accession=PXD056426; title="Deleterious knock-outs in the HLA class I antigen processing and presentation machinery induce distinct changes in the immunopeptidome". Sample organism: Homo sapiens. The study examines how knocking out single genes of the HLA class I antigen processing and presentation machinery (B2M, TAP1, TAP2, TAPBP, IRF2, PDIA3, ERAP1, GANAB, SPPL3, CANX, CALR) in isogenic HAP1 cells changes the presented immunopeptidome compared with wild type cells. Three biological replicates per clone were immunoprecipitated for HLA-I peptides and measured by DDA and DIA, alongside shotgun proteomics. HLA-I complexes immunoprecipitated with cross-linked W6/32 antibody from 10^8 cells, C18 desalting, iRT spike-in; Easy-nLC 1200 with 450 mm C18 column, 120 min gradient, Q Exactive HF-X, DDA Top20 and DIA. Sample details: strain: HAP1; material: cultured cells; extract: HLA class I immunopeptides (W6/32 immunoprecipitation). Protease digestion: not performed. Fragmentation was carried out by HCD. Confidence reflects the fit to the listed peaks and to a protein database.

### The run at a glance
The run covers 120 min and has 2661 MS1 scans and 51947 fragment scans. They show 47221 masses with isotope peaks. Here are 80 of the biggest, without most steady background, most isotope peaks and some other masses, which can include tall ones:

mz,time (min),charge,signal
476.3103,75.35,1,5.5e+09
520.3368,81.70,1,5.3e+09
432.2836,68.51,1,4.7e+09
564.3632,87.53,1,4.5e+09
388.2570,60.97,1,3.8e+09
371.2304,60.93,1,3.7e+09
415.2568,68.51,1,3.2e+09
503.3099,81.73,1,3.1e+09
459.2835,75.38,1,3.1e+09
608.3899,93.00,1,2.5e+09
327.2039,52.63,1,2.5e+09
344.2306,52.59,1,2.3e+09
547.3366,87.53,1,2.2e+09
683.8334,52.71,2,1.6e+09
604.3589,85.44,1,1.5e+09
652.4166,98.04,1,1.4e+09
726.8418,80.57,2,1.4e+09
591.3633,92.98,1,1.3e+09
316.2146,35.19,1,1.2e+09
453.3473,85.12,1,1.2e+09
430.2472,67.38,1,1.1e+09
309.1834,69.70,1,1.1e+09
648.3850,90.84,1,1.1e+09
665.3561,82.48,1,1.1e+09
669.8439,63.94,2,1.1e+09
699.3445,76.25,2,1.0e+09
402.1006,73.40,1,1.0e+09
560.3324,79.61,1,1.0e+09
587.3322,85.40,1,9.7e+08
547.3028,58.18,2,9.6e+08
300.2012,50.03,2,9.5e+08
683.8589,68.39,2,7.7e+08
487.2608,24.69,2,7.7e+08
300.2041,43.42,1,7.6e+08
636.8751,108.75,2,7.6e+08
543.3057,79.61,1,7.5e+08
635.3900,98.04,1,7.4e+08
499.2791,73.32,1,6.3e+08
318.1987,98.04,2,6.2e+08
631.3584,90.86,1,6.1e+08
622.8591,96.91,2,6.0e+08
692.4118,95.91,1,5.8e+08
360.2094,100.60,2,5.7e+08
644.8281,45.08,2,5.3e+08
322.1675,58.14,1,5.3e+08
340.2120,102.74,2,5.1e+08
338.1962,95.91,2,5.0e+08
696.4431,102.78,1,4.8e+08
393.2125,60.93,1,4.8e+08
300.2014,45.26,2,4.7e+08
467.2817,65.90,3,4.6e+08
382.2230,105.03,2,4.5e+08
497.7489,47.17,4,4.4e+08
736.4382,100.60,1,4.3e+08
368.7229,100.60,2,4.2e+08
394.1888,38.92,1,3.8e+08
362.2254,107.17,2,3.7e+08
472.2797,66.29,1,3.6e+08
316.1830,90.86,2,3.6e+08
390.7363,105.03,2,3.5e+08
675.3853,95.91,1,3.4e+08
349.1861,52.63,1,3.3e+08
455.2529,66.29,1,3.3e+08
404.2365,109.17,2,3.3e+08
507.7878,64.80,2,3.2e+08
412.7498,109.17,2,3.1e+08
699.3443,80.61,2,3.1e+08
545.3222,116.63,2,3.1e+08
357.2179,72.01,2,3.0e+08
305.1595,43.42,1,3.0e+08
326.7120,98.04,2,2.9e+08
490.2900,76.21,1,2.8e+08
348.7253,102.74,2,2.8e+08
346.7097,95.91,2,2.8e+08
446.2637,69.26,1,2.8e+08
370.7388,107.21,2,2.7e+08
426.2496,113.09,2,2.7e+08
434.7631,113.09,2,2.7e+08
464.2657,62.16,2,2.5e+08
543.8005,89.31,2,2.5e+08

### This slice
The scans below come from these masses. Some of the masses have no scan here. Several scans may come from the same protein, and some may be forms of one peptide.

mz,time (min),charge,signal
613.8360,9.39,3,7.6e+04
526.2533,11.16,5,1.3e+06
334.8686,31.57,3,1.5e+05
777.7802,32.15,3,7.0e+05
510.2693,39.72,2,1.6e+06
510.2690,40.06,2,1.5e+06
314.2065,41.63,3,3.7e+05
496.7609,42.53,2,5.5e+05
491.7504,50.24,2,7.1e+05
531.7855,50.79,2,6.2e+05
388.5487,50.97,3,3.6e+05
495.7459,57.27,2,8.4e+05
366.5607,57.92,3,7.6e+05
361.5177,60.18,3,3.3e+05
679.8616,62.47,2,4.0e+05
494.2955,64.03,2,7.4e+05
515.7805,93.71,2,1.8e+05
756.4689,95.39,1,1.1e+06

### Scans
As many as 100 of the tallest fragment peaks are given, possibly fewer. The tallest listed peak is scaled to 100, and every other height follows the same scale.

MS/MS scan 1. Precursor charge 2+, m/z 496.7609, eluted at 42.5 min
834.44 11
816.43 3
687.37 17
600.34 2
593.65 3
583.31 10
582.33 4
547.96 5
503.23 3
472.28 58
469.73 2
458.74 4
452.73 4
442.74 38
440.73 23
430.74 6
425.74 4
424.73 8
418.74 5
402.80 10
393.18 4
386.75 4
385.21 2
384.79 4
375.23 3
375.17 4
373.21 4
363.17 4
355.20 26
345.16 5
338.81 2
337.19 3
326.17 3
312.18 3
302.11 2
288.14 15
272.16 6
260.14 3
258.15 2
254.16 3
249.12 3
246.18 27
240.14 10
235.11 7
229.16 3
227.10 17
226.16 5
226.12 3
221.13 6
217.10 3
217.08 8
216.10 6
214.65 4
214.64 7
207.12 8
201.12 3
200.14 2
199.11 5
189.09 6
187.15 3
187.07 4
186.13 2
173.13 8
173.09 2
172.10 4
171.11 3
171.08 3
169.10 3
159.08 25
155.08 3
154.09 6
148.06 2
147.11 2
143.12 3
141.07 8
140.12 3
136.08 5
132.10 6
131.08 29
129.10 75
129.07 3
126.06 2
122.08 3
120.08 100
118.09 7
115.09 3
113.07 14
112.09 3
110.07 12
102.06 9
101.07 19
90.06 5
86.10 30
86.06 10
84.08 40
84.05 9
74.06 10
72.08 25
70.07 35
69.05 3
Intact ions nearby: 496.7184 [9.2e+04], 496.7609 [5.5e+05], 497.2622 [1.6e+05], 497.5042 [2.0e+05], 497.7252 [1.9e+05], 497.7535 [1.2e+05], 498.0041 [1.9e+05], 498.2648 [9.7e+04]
Assignments: y1 (118.09), y2 (246.18), y3 (375.23), y4 (472.28), y5 (600.34), y6 (687.37), y7 (834.44), b2 (159.08), b4 (393.18), y2-NH3 (229.16), y5-H2O (582.33), y5-NH3 (583.31), y7-H2O (816.43), b2-H2O (141.07), b3-H2O (288.14), b4-H2O (375.17), b5-H2O (503.23), a2 (131.08), int(PEK-H2O) (337.19), int(FSQ-H2O) (345.16), int(PEK) (355.20), int(FSQ) (363.17), immonium P (70.07), immonium V (72.08), immonium T (74.06), immonium E-H2O (84.05), immonium K-NH3 (84.08), immonium Q (101.07), immonium E (102.06), immonium F (120.08)
Peptide matches:
#1 GTFSQPEKV - firm, 99%
Protein: Mitotic checkpoint protein BUB3 (BUB3, O43684)

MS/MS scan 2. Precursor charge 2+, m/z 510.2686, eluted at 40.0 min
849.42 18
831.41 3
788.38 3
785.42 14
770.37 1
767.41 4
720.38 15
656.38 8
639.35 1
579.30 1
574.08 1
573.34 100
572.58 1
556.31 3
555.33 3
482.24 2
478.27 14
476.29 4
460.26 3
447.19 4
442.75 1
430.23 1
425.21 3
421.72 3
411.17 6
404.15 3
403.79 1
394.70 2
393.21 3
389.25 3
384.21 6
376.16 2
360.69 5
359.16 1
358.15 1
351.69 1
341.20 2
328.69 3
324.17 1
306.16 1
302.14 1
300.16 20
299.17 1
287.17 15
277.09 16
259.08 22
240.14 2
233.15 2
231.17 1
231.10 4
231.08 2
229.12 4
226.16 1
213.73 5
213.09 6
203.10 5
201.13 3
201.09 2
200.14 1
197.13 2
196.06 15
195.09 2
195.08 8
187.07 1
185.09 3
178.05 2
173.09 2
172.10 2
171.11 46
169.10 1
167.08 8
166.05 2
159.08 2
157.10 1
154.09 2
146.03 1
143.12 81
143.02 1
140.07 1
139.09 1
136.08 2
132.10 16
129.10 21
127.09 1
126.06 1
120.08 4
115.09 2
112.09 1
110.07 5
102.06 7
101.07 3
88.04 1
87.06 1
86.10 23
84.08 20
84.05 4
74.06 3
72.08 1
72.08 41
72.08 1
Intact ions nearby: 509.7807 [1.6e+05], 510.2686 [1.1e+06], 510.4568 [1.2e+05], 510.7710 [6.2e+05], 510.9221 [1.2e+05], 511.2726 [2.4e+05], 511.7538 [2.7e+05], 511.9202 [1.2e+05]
Assignments: y1 (132.10), y2 (233.15), y3 (389.25), y4 (476.29), y5 (573.34), y5^2 (287.17), y6 (720.38), y6^2 (360.69), y7 (849.42), y7^2 (425.21), b2 (171.11), b3 (300.16), b4 (447.19), y5-H2O (555.33), y5-NH3 (556.31), y6-CH4SO (656.38), y6-CH4SO^2 (328.69), y6-H2O^2 (351.69), y7-CH4SO (785.42), y7-H2O (831.41), y7-CH4SO^2 (393.21), a2 (143.12), precursor-CH4SO^2 (478.27), int(PS-CO) (157.10), int(PS-H2O) (167.08), int(PS) (185.09), int(VE-CO) (201.13), int(VE) (229.12), int(EM(+15.99)-H2O) (259.08), int(EM(+15.99)) (277.09), int(PSR) (341.20), int(VEM(+15.99)-H2O) (358.15), int(VEM(+15.99)) (376.16), immonium V (72.08), immonium T (74.06), immonium E-H2O (84.05), immonium L/I (86.10), immonium E (102.06), immonium R-NH3 (112.09)
Peptide matches:
#1 AVEM(+15.99)PSRTL - firm, 99%
Protein: Regulating synaptic membrane exocytosis protein 4 (RIMS4, Q9H426)

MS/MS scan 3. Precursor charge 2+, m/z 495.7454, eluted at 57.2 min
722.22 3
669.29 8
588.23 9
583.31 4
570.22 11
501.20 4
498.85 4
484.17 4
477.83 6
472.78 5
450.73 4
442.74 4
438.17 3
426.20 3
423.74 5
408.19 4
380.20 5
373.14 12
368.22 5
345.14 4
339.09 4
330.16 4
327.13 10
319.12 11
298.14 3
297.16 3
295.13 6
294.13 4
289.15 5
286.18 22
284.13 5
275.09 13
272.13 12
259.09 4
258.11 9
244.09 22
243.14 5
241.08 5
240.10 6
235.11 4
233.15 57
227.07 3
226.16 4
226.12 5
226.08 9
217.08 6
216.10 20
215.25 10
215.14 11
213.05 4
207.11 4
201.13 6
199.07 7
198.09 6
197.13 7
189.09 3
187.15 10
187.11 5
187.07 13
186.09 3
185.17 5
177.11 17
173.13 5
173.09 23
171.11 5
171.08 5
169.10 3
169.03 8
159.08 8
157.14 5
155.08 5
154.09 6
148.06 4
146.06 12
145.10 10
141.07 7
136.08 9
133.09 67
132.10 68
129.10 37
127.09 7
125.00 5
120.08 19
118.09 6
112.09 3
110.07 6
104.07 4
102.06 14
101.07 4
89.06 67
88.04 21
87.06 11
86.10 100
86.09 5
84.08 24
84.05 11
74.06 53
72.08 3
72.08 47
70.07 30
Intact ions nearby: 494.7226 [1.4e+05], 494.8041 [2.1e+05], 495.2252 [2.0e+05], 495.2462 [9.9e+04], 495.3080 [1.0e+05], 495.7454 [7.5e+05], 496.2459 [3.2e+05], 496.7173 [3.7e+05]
Assignments: y1 (132.10), y2 (233.15), b2 (244.09), b3 (373.14), b4 (501.20), b5 (588.23), y2-H2O (215.14), y3-H2O (286.18), b2-H2O (226.08), b2-NH3 (227.07), b4-NH3 (484.17), b5-H2O (570.22), b6-H2O (669.29), a1 (87.06), a2 (216.10), a3 (345.14), immonium V (72.08), immonium T (74.06), immonium E-H2O (84.05), immonium L/I (86.10), immonium Q (101.07), immonium E (102.06)
Peptide matches:
#1 NEEQSVATL - firm, 99%
Protein: Actin-related protein 10 (ACTR10, Q9NZ32)

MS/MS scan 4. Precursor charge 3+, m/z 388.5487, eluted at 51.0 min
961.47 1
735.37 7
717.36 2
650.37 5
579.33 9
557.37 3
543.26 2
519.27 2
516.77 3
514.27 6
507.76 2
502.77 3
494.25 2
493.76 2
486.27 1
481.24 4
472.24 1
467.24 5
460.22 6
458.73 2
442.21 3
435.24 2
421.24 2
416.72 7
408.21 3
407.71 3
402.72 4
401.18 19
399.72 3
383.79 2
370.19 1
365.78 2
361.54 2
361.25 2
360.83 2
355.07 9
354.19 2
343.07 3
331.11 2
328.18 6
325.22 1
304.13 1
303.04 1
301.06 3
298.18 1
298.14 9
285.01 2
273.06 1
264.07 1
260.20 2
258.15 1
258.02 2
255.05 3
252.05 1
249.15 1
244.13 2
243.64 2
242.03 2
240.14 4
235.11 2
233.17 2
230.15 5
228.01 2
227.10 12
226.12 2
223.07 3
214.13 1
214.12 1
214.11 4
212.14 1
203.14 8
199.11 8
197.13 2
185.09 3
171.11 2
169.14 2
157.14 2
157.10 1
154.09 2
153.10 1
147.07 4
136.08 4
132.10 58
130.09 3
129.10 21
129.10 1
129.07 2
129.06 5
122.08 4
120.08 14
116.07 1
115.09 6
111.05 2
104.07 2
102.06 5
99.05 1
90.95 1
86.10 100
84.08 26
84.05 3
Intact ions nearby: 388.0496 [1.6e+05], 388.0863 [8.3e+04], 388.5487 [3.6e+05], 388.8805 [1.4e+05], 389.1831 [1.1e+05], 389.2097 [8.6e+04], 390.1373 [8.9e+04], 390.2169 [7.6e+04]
Assignments: no assignments
Peptide matches: unknown

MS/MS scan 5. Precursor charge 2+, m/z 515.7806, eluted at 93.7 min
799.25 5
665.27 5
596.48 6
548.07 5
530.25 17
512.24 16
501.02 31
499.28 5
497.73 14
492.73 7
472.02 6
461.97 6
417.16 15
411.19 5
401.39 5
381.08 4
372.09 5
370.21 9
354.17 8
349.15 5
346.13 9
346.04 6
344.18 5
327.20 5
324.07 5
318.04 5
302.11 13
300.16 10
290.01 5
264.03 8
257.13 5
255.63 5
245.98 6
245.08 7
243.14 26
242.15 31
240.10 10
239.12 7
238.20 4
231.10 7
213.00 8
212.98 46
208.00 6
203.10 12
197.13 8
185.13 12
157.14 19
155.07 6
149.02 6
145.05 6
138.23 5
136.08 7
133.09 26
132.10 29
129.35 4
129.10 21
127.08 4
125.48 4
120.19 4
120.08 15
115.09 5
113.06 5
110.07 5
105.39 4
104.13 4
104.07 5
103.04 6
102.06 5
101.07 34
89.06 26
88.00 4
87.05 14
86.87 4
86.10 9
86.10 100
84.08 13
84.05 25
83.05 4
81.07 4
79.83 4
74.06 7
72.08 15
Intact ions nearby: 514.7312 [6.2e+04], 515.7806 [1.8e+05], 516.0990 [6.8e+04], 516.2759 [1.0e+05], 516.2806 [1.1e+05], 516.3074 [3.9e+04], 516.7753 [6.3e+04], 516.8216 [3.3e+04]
Assignments: y1 (132.10), b2 (231.10), b3 (346.13), b4 (417.16), b5 (530.25), y2-H2O (242.15), y2-NH3 (243.14), y3-H2O (370.21), b5-H2O (512.24), a1 (74.06), a2 (203.10), int(DAL) (300.16), immonium E-H2O (84.05), immonium L/I (86.10), immonium Q (101.07), immonium E (102.06)
Peptide matches:
#1 TEDALLQQL - firm, 99%
Protein: Centromere protein M (CENPM, Q9NSP4)

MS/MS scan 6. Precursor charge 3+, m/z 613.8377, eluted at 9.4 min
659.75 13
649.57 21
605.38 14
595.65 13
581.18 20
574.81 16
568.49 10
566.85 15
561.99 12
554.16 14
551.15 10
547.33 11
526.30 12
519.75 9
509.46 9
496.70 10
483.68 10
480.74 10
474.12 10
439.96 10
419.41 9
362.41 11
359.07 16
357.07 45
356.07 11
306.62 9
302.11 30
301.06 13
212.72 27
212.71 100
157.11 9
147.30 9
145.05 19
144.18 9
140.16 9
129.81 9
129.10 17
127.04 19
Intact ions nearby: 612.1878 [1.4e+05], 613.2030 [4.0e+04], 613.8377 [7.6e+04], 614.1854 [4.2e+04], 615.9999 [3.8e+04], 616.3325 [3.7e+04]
Assignments: no assignments
Peptide matches: no peptide assigned

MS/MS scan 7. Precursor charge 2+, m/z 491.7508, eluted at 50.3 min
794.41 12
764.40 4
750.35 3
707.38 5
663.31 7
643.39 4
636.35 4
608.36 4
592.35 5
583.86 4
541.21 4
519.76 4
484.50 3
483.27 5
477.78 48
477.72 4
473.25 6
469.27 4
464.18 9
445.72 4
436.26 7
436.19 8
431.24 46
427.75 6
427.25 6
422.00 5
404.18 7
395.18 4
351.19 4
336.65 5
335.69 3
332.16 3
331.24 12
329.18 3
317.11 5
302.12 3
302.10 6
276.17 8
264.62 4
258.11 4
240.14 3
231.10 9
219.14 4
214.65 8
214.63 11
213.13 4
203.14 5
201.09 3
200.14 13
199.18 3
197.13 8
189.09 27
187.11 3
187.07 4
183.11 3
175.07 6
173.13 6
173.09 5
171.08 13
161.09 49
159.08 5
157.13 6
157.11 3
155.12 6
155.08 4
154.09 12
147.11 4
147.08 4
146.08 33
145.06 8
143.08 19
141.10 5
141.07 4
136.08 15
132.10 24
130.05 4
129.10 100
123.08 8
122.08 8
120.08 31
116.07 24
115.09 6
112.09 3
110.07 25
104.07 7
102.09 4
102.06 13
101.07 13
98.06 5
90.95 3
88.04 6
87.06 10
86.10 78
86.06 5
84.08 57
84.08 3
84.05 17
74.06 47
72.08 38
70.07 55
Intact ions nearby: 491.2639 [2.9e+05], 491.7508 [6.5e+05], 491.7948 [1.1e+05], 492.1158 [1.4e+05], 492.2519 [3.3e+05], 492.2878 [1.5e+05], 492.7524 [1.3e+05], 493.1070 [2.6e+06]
Assignments: y1 (132.10), y2 (203.14), y3 (331.24), y5 (592.35), y6 (707.38), y7 (794.41), b2 (189.09), b2-H2O (171.08), b3-H2O (258.11), a1 (74.06), a2 (161.09), int(SDN) (317.11), int(SDNF) (464.18), immonium K-NH3 (84.08), immonium L/I (86.10), immonium N (87.06), immonium D (88.04), immonium F (120.08)
Peptide matches:
#1 TSSDNFKAL - good, 90%
Protein: NHS-like protein 1 (NHSL1, Q5SYE7)

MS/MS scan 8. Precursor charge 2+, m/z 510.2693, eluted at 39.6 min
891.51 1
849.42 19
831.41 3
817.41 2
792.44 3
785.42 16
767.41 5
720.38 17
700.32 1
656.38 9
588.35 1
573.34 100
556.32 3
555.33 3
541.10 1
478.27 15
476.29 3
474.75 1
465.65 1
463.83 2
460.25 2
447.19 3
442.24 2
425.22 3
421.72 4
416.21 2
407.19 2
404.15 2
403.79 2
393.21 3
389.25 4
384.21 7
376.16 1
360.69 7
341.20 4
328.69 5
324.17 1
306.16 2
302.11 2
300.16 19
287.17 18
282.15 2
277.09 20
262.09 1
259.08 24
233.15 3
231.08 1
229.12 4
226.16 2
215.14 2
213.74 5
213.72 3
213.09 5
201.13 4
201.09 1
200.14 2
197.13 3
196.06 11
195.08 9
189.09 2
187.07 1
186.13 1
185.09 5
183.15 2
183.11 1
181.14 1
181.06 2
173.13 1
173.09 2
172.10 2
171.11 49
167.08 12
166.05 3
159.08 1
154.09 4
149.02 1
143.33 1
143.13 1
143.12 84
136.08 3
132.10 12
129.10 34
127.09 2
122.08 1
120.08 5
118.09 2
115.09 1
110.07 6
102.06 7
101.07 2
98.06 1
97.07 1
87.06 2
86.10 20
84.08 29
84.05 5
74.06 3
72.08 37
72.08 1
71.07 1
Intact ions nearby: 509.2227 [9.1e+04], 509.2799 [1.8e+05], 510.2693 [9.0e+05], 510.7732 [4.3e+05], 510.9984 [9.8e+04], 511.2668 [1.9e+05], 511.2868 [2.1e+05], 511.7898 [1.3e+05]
Same precursor as scan 2 and at about the same time. The peaks in common include that scan's y3, y4, y5, y5^2, y6, y6^2, y7 and y7^2.
Assignments: y1 (132.10), y2 (233.15), y3 (389.25), y4 (476.29), y5 (573.34), y5^2 (287.17), y6 (720.38), y6^2 (360.69), y7 (849.42), y7^2 (425.22), y8^2 (474.75), b2 (171.11), b3 (300.16), b4 (447.19), y2-H2O (215.14), y5-H2O (555.33), y5-NH3 (556.32), y6-CH4SO (656.38), y6-CH4SO^2 (328.69), y7-CH4SO (785.42), y7-H2O (831.41), y7-CH4SO^2 (393.21), y7-H2O^2 (416.21), b3-H2O (282.15), a2 (143.12), precursor-CH4SO^2 (478.27), int(PS-H2O) (167.08), int(PS) (185.09), int(VE-CO) (201.13), int(VE) (229.12), int(EM(+15.99)-H2O) (259.08), int(EM(+15.99)) (277.09), int(PSR) (341.20), int(VEM(+15.99)) (376.16), int(PSRT) (442.24), immonium V (72.08), immonium T (74.06), immonium E-H2O (84.05), immonium L/I (86.10), immonium E (102.06)
Peptide matches:
#1 AVEM(+15.99)PSRTL - firm, 99%
Protein: Regulating synaptic membrane exocytosis protein 4 (RIMS4, Q9H426)

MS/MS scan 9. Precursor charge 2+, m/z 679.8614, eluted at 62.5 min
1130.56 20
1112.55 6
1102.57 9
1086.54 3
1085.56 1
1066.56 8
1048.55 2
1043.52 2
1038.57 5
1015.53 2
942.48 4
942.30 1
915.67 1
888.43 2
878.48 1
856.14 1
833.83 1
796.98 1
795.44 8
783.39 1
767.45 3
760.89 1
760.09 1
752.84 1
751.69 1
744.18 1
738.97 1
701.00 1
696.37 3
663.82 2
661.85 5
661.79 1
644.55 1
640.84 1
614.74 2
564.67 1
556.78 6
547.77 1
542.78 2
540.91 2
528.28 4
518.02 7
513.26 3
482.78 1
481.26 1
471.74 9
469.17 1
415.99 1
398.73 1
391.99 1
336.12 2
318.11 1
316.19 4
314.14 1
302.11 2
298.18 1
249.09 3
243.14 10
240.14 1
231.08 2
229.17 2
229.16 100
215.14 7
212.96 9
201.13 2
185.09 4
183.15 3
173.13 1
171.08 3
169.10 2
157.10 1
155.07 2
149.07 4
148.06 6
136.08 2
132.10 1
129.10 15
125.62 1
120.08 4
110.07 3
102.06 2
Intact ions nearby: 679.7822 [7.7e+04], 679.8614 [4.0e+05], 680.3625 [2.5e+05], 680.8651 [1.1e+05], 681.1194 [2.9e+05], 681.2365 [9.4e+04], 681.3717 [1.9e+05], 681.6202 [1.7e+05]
Assignments: y1 (132.10), y2 (229.16), y3 (316.19), b2 (243.14), b4 (528.28), b6 (696.37), b7 (795.44), b8 (942.48), b8^2 (471.74), b9 (1043.52), b10 (1130.56), y3-H2O (298.18), b8-CH4SO (878.48), b9-H2O^2 (513.26), b10-CH4SO (1066.56), b10-H2O (1112.55), b10-H2O^2 (556.78), a2 (215.14), a7 (767.45), a9 (1015.53), a10 (1102.57), int(SP-CO) (157.10), int(PA) (169.10), int(SP) (185.09), int(M(+15.99)T-H2O) (231.08), int(M(+15.99)T) (249.09), int(M(+15.99)TS-H2O) (318.11), int(M(+15.99)TS) (336.12), immonium E (102.06)
Peptide matches:
#1 LEERPAVM(+15.99)TSPL - firm, 99%
Protein: Fibroblast growth factor receptor 1 (FGFR1, P11362)

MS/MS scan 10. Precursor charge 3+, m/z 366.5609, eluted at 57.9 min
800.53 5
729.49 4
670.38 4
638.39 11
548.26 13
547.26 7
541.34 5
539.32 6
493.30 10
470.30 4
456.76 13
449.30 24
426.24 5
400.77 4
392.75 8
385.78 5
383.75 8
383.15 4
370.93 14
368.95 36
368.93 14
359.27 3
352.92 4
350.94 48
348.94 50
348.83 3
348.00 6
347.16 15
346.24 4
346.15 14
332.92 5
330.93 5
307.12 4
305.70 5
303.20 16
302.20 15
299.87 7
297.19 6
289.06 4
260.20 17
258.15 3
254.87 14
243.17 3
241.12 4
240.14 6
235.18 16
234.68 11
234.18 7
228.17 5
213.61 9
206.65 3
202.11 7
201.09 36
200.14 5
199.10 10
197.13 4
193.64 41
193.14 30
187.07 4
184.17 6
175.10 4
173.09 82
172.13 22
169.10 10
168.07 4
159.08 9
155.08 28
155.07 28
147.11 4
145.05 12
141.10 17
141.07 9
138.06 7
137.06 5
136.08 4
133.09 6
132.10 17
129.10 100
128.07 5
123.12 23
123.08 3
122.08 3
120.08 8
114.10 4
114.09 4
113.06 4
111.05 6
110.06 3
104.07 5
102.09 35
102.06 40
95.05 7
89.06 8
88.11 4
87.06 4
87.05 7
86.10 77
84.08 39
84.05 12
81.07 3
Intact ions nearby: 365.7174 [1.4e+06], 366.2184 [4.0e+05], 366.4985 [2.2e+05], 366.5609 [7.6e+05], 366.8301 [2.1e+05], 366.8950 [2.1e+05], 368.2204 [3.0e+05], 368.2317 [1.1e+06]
Assignments: y1 (132.10), y2 (260.20), y3 (359.27), y6 (729.49), y7 (800.53), y7^2 (400.77), y8^2 (449.30), y8^3 (299.87), b2 (201.09), y1-H2O (114.09), y2-NH3 (243.17), b5-H2O^2 (240.14), a2 (173.09), int(PAK) (297.19), int(EPAK) (426.24), int(KELV) (470.30), int(PAKEL) (539.32), int(PAKELV) (638.39), immonium E-H2O (84.05), immonium K-NH3 (84.08), immonium L/I (86.10), immonium E (102.06)
Peptide matches:
#1 AEPAKELVKL - firm, 99%
Protein: A-kinase anchor protein 12 (AKAP12, Q02952)

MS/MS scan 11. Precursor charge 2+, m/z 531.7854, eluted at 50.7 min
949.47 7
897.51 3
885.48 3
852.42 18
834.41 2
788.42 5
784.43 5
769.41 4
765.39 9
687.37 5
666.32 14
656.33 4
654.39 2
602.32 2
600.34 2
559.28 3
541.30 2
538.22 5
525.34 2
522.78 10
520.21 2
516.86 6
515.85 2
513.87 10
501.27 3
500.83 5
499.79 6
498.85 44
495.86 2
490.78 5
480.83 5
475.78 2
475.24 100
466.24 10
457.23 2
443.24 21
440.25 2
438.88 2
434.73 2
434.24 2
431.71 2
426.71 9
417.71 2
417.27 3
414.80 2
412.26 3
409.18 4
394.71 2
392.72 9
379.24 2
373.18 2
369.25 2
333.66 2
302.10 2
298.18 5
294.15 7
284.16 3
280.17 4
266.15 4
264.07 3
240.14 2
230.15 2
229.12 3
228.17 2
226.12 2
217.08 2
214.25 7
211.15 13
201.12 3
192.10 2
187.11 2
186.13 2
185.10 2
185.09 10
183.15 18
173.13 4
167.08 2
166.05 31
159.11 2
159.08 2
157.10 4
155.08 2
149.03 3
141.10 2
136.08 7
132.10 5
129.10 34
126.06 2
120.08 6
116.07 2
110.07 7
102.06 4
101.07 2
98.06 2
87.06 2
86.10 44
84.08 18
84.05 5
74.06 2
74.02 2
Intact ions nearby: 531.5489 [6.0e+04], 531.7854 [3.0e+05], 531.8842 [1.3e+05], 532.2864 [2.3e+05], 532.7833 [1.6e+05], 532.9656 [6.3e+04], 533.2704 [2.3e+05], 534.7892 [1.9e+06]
Assignments: y1 (166.05), y2 (294.15), y3 (409.18), y4 (538.22), y5 (666.32), y5^2 (333.66), y6 (765.39), y7 (852.42), y7^2 (426.71), y8 (949.47), y8^2 (475.24), b2 (211.15), b3 (298.18), b5 (525.34), b6 (654.39), b7 (769.41), b8 (897.51), y2-CH4SO (230.15), y4-H2O (520.21), y5-CH4SO (602.32), y7-CH4SO (788.42), y7-H2O (834.41), y7-CH4SO^2 (394.71), y7-H2O^2 (417.71), y8-CH4SO (885.48), y8-CH4SO^2 (443.24), y8-H2O^2 (466.24), b3-H2O (280.17), b4-H2O (379.24), b8-H2O^2 (440.25), a2 (183.15), precursor-CH4SO^2 (499.79), precursor-H2O^2 (522.78), int(PS-CO) (157.10), int(SV-CO) (159.11), int(PS-H2O) (167.08), int(PS) (185.09), int(SV) (187.11), int(VK) (228.17), int(PSV-H2O) (266.15), int(PSV) (284.16), int(KED) (373.18), int(PSVK) (412.26), int(KEDK) (501.27), int(PSVKE) (541.30), int(PSVKED) (656.33), immonium E-H2O (84.05), immonium K-NH3 (84.08), immonium L/I (86.10), immonium E (102.06)
Peptide matches:
#1 LPSVKEDKM(+15.99) - firm, 99%
Protein: Exostosin-like 2 (EXTL2, Q9UBQ6)

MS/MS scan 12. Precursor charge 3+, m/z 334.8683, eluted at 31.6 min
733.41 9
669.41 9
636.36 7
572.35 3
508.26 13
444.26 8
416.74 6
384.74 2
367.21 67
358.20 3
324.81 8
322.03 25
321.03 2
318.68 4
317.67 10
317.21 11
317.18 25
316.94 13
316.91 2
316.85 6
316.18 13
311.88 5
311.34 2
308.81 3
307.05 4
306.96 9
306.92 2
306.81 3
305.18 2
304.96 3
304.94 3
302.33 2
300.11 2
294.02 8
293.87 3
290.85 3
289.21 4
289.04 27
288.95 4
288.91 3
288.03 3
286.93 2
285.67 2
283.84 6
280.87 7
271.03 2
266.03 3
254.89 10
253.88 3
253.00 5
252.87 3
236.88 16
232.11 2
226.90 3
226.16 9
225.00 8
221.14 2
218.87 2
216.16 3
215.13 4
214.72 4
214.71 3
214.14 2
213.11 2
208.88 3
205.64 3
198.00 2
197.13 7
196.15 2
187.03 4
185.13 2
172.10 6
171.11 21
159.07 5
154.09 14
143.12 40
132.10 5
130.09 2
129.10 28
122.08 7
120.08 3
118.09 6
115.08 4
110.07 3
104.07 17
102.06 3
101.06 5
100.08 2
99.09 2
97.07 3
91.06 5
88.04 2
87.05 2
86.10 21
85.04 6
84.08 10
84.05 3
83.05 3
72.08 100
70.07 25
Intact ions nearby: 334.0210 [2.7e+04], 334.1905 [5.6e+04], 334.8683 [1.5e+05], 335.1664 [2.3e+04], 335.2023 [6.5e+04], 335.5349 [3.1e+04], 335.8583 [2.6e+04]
Assignments: y1 (118.09), y4 (508.26), y5 (636.36), y5^2 (318.68), y6 (733.41), y6^2 (367.21), y7^2 (416.74), b2 (171.11), y1-H2O (100.08), y4-CH4SO (444.26), y5-CH4SO (572.35), y6-CH4SO (669.41), y6-H2O^2 (358.20), y7-CH4SO^2 (384.74), a2 (143.12), immonium P (70.07), immonium V (72.08), immonium K-NH3 (84.08)
Peptide matches:
#1 VAVPKSM(+15.99)RV - firm, 99%
Protein: ADP-ribosylation factor-binding protein GGA2 (GGA2, Q9UJY4)

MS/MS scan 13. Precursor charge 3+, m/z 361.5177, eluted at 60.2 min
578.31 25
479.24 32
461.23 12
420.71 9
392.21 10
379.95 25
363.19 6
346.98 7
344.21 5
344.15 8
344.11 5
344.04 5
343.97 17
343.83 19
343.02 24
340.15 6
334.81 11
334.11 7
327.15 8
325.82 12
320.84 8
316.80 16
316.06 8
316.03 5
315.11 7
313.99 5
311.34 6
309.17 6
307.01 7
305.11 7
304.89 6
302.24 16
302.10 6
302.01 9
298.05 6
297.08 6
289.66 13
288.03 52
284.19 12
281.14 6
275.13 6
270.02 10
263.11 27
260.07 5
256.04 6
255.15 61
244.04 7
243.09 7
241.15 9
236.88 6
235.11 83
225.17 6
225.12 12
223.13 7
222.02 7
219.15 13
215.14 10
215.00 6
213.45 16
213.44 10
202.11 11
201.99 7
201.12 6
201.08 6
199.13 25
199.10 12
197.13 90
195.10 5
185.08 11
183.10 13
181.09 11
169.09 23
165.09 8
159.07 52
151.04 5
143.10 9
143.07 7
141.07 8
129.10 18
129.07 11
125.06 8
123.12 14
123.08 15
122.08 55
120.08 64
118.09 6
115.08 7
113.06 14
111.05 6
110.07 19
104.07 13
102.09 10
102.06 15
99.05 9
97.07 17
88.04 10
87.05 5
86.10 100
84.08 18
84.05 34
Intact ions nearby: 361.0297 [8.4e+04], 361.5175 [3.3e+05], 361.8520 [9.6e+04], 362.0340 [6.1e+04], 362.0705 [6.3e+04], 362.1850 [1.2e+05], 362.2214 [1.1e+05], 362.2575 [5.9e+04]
Assignments: y1 (118.09), y2 (255.15), y3 (392.21), y4 (479.24), y5 (578.31), y5^2 (289.66), y6^2 (363.19), y7^2 (420.71), y4-H2O (461.23), b2-H2O (225.12), b3-H2O (340.15), a1 (102.06), a2 (215.14), immonium E-H2O (84.05), immonium L/I (86.10), immonium D (88.04), immonium H (110.07), immonium F (120.08)
Peptide matches:
#1 ELDFVSHHV - firm, 99%
Protein: Nucleobindin-1 (NUCB1, Q02818)

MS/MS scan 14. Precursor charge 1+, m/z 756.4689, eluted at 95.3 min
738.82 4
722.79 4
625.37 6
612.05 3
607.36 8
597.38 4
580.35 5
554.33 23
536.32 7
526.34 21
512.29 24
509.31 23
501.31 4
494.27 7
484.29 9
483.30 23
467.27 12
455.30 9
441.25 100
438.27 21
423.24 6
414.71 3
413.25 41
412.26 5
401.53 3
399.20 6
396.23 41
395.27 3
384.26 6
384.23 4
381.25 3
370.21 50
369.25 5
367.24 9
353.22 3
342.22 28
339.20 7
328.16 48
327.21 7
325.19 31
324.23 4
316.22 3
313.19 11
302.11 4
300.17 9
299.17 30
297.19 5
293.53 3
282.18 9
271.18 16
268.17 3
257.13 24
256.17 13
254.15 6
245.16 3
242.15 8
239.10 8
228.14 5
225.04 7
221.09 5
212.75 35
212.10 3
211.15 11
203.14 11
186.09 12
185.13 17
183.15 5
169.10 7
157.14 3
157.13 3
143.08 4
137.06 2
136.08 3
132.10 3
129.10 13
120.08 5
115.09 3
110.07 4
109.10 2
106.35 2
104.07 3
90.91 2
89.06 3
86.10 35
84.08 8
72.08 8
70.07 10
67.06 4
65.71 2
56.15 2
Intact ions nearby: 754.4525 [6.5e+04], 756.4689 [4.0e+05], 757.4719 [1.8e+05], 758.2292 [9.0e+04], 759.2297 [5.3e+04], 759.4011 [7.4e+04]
Assignments: y1 (132.10), y2 (203.14), y3 (316.22), y6 (501.31), b2 (143.08), b3 (256.17), b4 (313.19), b5 (370.21), b6 (441.25), b7 (554.33), b8 (625.37), y2-H2O (185.13), y4-H2O (369.25), b6-H2O (423.24), b7-H2O (536.32), b8-H2O (607.36), a2 (115.09), a5 (342.22), a6 (413.25), a7 (526.34), a8 (597.38), int(GGA) (186.09), int(LGG) (228.14), int(ALG) (242.15), int(ALGG) (299.17), immonium L/I (86.10)
Peptide matches:
#1 AALGGALAL - firm, 98%
Protein: Mitotic-spindle organizing protein 2B (MZT2B, Q6NZ67)

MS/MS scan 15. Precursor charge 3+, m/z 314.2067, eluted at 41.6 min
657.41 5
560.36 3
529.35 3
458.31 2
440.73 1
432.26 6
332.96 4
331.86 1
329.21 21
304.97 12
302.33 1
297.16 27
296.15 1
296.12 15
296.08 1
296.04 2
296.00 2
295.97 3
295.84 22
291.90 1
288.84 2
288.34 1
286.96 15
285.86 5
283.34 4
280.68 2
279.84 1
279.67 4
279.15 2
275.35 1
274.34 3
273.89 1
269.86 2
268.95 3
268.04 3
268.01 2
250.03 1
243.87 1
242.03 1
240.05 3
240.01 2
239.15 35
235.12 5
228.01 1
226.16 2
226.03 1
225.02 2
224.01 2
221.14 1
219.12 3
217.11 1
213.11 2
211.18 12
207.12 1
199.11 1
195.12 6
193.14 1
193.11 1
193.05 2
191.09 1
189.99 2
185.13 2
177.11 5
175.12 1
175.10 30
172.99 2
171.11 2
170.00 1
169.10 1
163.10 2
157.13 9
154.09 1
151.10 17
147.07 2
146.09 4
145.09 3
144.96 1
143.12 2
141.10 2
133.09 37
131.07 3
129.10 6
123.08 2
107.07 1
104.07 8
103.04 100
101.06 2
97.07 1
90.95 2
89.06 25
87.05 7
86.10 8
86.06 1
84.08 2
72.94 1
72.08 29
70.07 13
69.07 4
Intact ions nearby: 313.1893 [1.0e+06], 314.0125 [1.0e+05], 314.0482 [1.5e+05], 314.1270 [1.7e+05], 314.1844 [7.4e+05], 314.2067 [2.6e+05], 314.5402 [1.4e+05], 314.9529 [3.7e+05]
Assignments: y4 (432.26), y5 (560.36), y5^2 (280.68), y6 (657.41), y6^2 (329.21), b2 (171.11), a2 (143.12), immonium P (70.07), immonium V (72.08), immonium K-NH3 (84.08), immonium L/I (86.10)
Peptide matches:
#1 VAIPKASRV - good, 90%
Protein: tRNA selenocysteine 1-associated protein 1 (TRNAU1AP, Q9NX07)

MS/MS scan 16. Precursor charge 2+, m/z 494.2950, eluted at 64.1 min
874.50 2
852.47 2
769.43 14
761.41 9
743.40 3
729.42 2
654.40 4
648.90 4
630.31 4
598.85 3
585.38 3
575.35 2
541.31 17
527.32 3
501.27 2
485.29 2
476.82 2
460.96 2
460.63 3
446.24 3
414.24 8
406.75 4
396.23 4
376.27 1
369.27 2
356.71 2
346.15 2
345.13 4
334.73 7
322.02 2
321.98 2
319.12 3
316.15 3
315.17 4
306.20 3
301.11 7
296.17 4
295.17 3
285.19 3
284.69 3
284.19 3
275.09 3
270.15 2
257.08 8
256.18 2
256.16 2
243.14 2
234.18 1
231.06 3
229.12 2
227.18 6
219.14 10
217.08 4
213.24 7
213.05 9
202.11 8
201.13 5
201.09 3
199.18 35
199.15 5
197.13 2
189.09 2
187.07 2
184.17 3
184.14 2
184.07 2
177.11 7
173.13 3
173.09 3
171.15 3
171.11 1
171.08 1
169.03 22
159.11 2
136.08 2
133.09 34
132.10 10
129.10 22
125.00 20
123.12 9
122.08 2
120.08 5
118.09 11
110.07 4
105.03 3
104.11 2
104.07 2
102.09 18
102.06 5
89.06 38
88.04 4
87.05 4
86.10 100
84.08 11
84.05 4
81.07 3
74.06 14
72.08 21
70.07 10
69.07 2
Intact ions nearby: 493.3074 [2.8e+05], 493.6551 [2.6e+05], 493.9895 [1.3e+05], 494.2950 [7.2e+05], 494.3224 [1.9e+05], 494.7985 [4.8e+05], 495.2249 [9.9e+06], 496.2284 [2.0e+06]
Assignments: y1 (118.09), y2 (219.14), y7 (761.41), y8 (874.50), b2 (227.18), y2-H2O (201.13), y3-H2O (316.15), y7-H2O (743.40), a2 (199.18), precursor-H2O^2 (485.29), int(LNS) (315.17), immonium V (72.08), immonium T (74.06), immonium L/I (86.10), immonium D (88.04)
Peptide matches:
#1 LLNSLLDTV - good, 90%
#2 LLNLSLDLS - speculative, 5%
Protein: Phospholipid transfer protein (PLTP, P55058)

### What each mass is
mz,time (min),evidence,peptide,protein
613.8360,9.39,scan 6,unknown,-
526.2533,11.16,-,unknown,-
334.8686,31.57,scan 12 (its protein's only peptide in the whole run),VAVPKSM(+15.99)RV,GGA2 (rests on one peptide)
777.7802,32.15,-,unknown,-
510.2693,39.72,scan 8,AVEM(+15.99)PSRTL,RIMS4
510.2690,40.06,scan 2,AVEM(+15.99)PSRTL,RIMS4
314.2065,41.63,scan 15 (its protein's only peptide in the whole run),VAIPKASRV,TRNAU1AP (rests on one peptide)
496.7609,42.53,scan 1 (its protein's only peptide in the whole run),GTFSQPEKV,BUB3 (rests on one peptide)
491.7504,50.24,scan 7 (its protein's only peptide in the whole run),TSSDNFKAL,NHSL1 (rests on one peptide)
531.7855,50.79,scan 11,LPSVKEDKM(+15.99),EXTL2
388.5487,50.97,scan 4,unknown,-
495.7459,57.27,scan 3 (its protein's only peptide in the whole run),NEEQSVATL,ACTR10 (rests on one peptide)
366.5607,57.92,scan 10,AEPAKELVKL,AKAP12
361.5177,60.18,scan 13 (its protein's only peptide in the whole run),ELDFVSHHV,NUCB1 (rests on one peptide)
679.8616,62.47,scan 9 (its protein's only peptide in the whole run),LEERPAVM(+15.99)TSPL,FGFR1 (rests on one peptide)
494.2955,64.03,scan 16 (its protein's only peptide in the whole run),LLNSLLDTV,PLTP (rests on one peptide)
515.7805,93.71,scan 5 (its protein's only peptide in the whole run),TEDALLQQL,CENPM (rests on one peptide)
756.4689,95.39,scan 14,AALGGALAL,MZT2B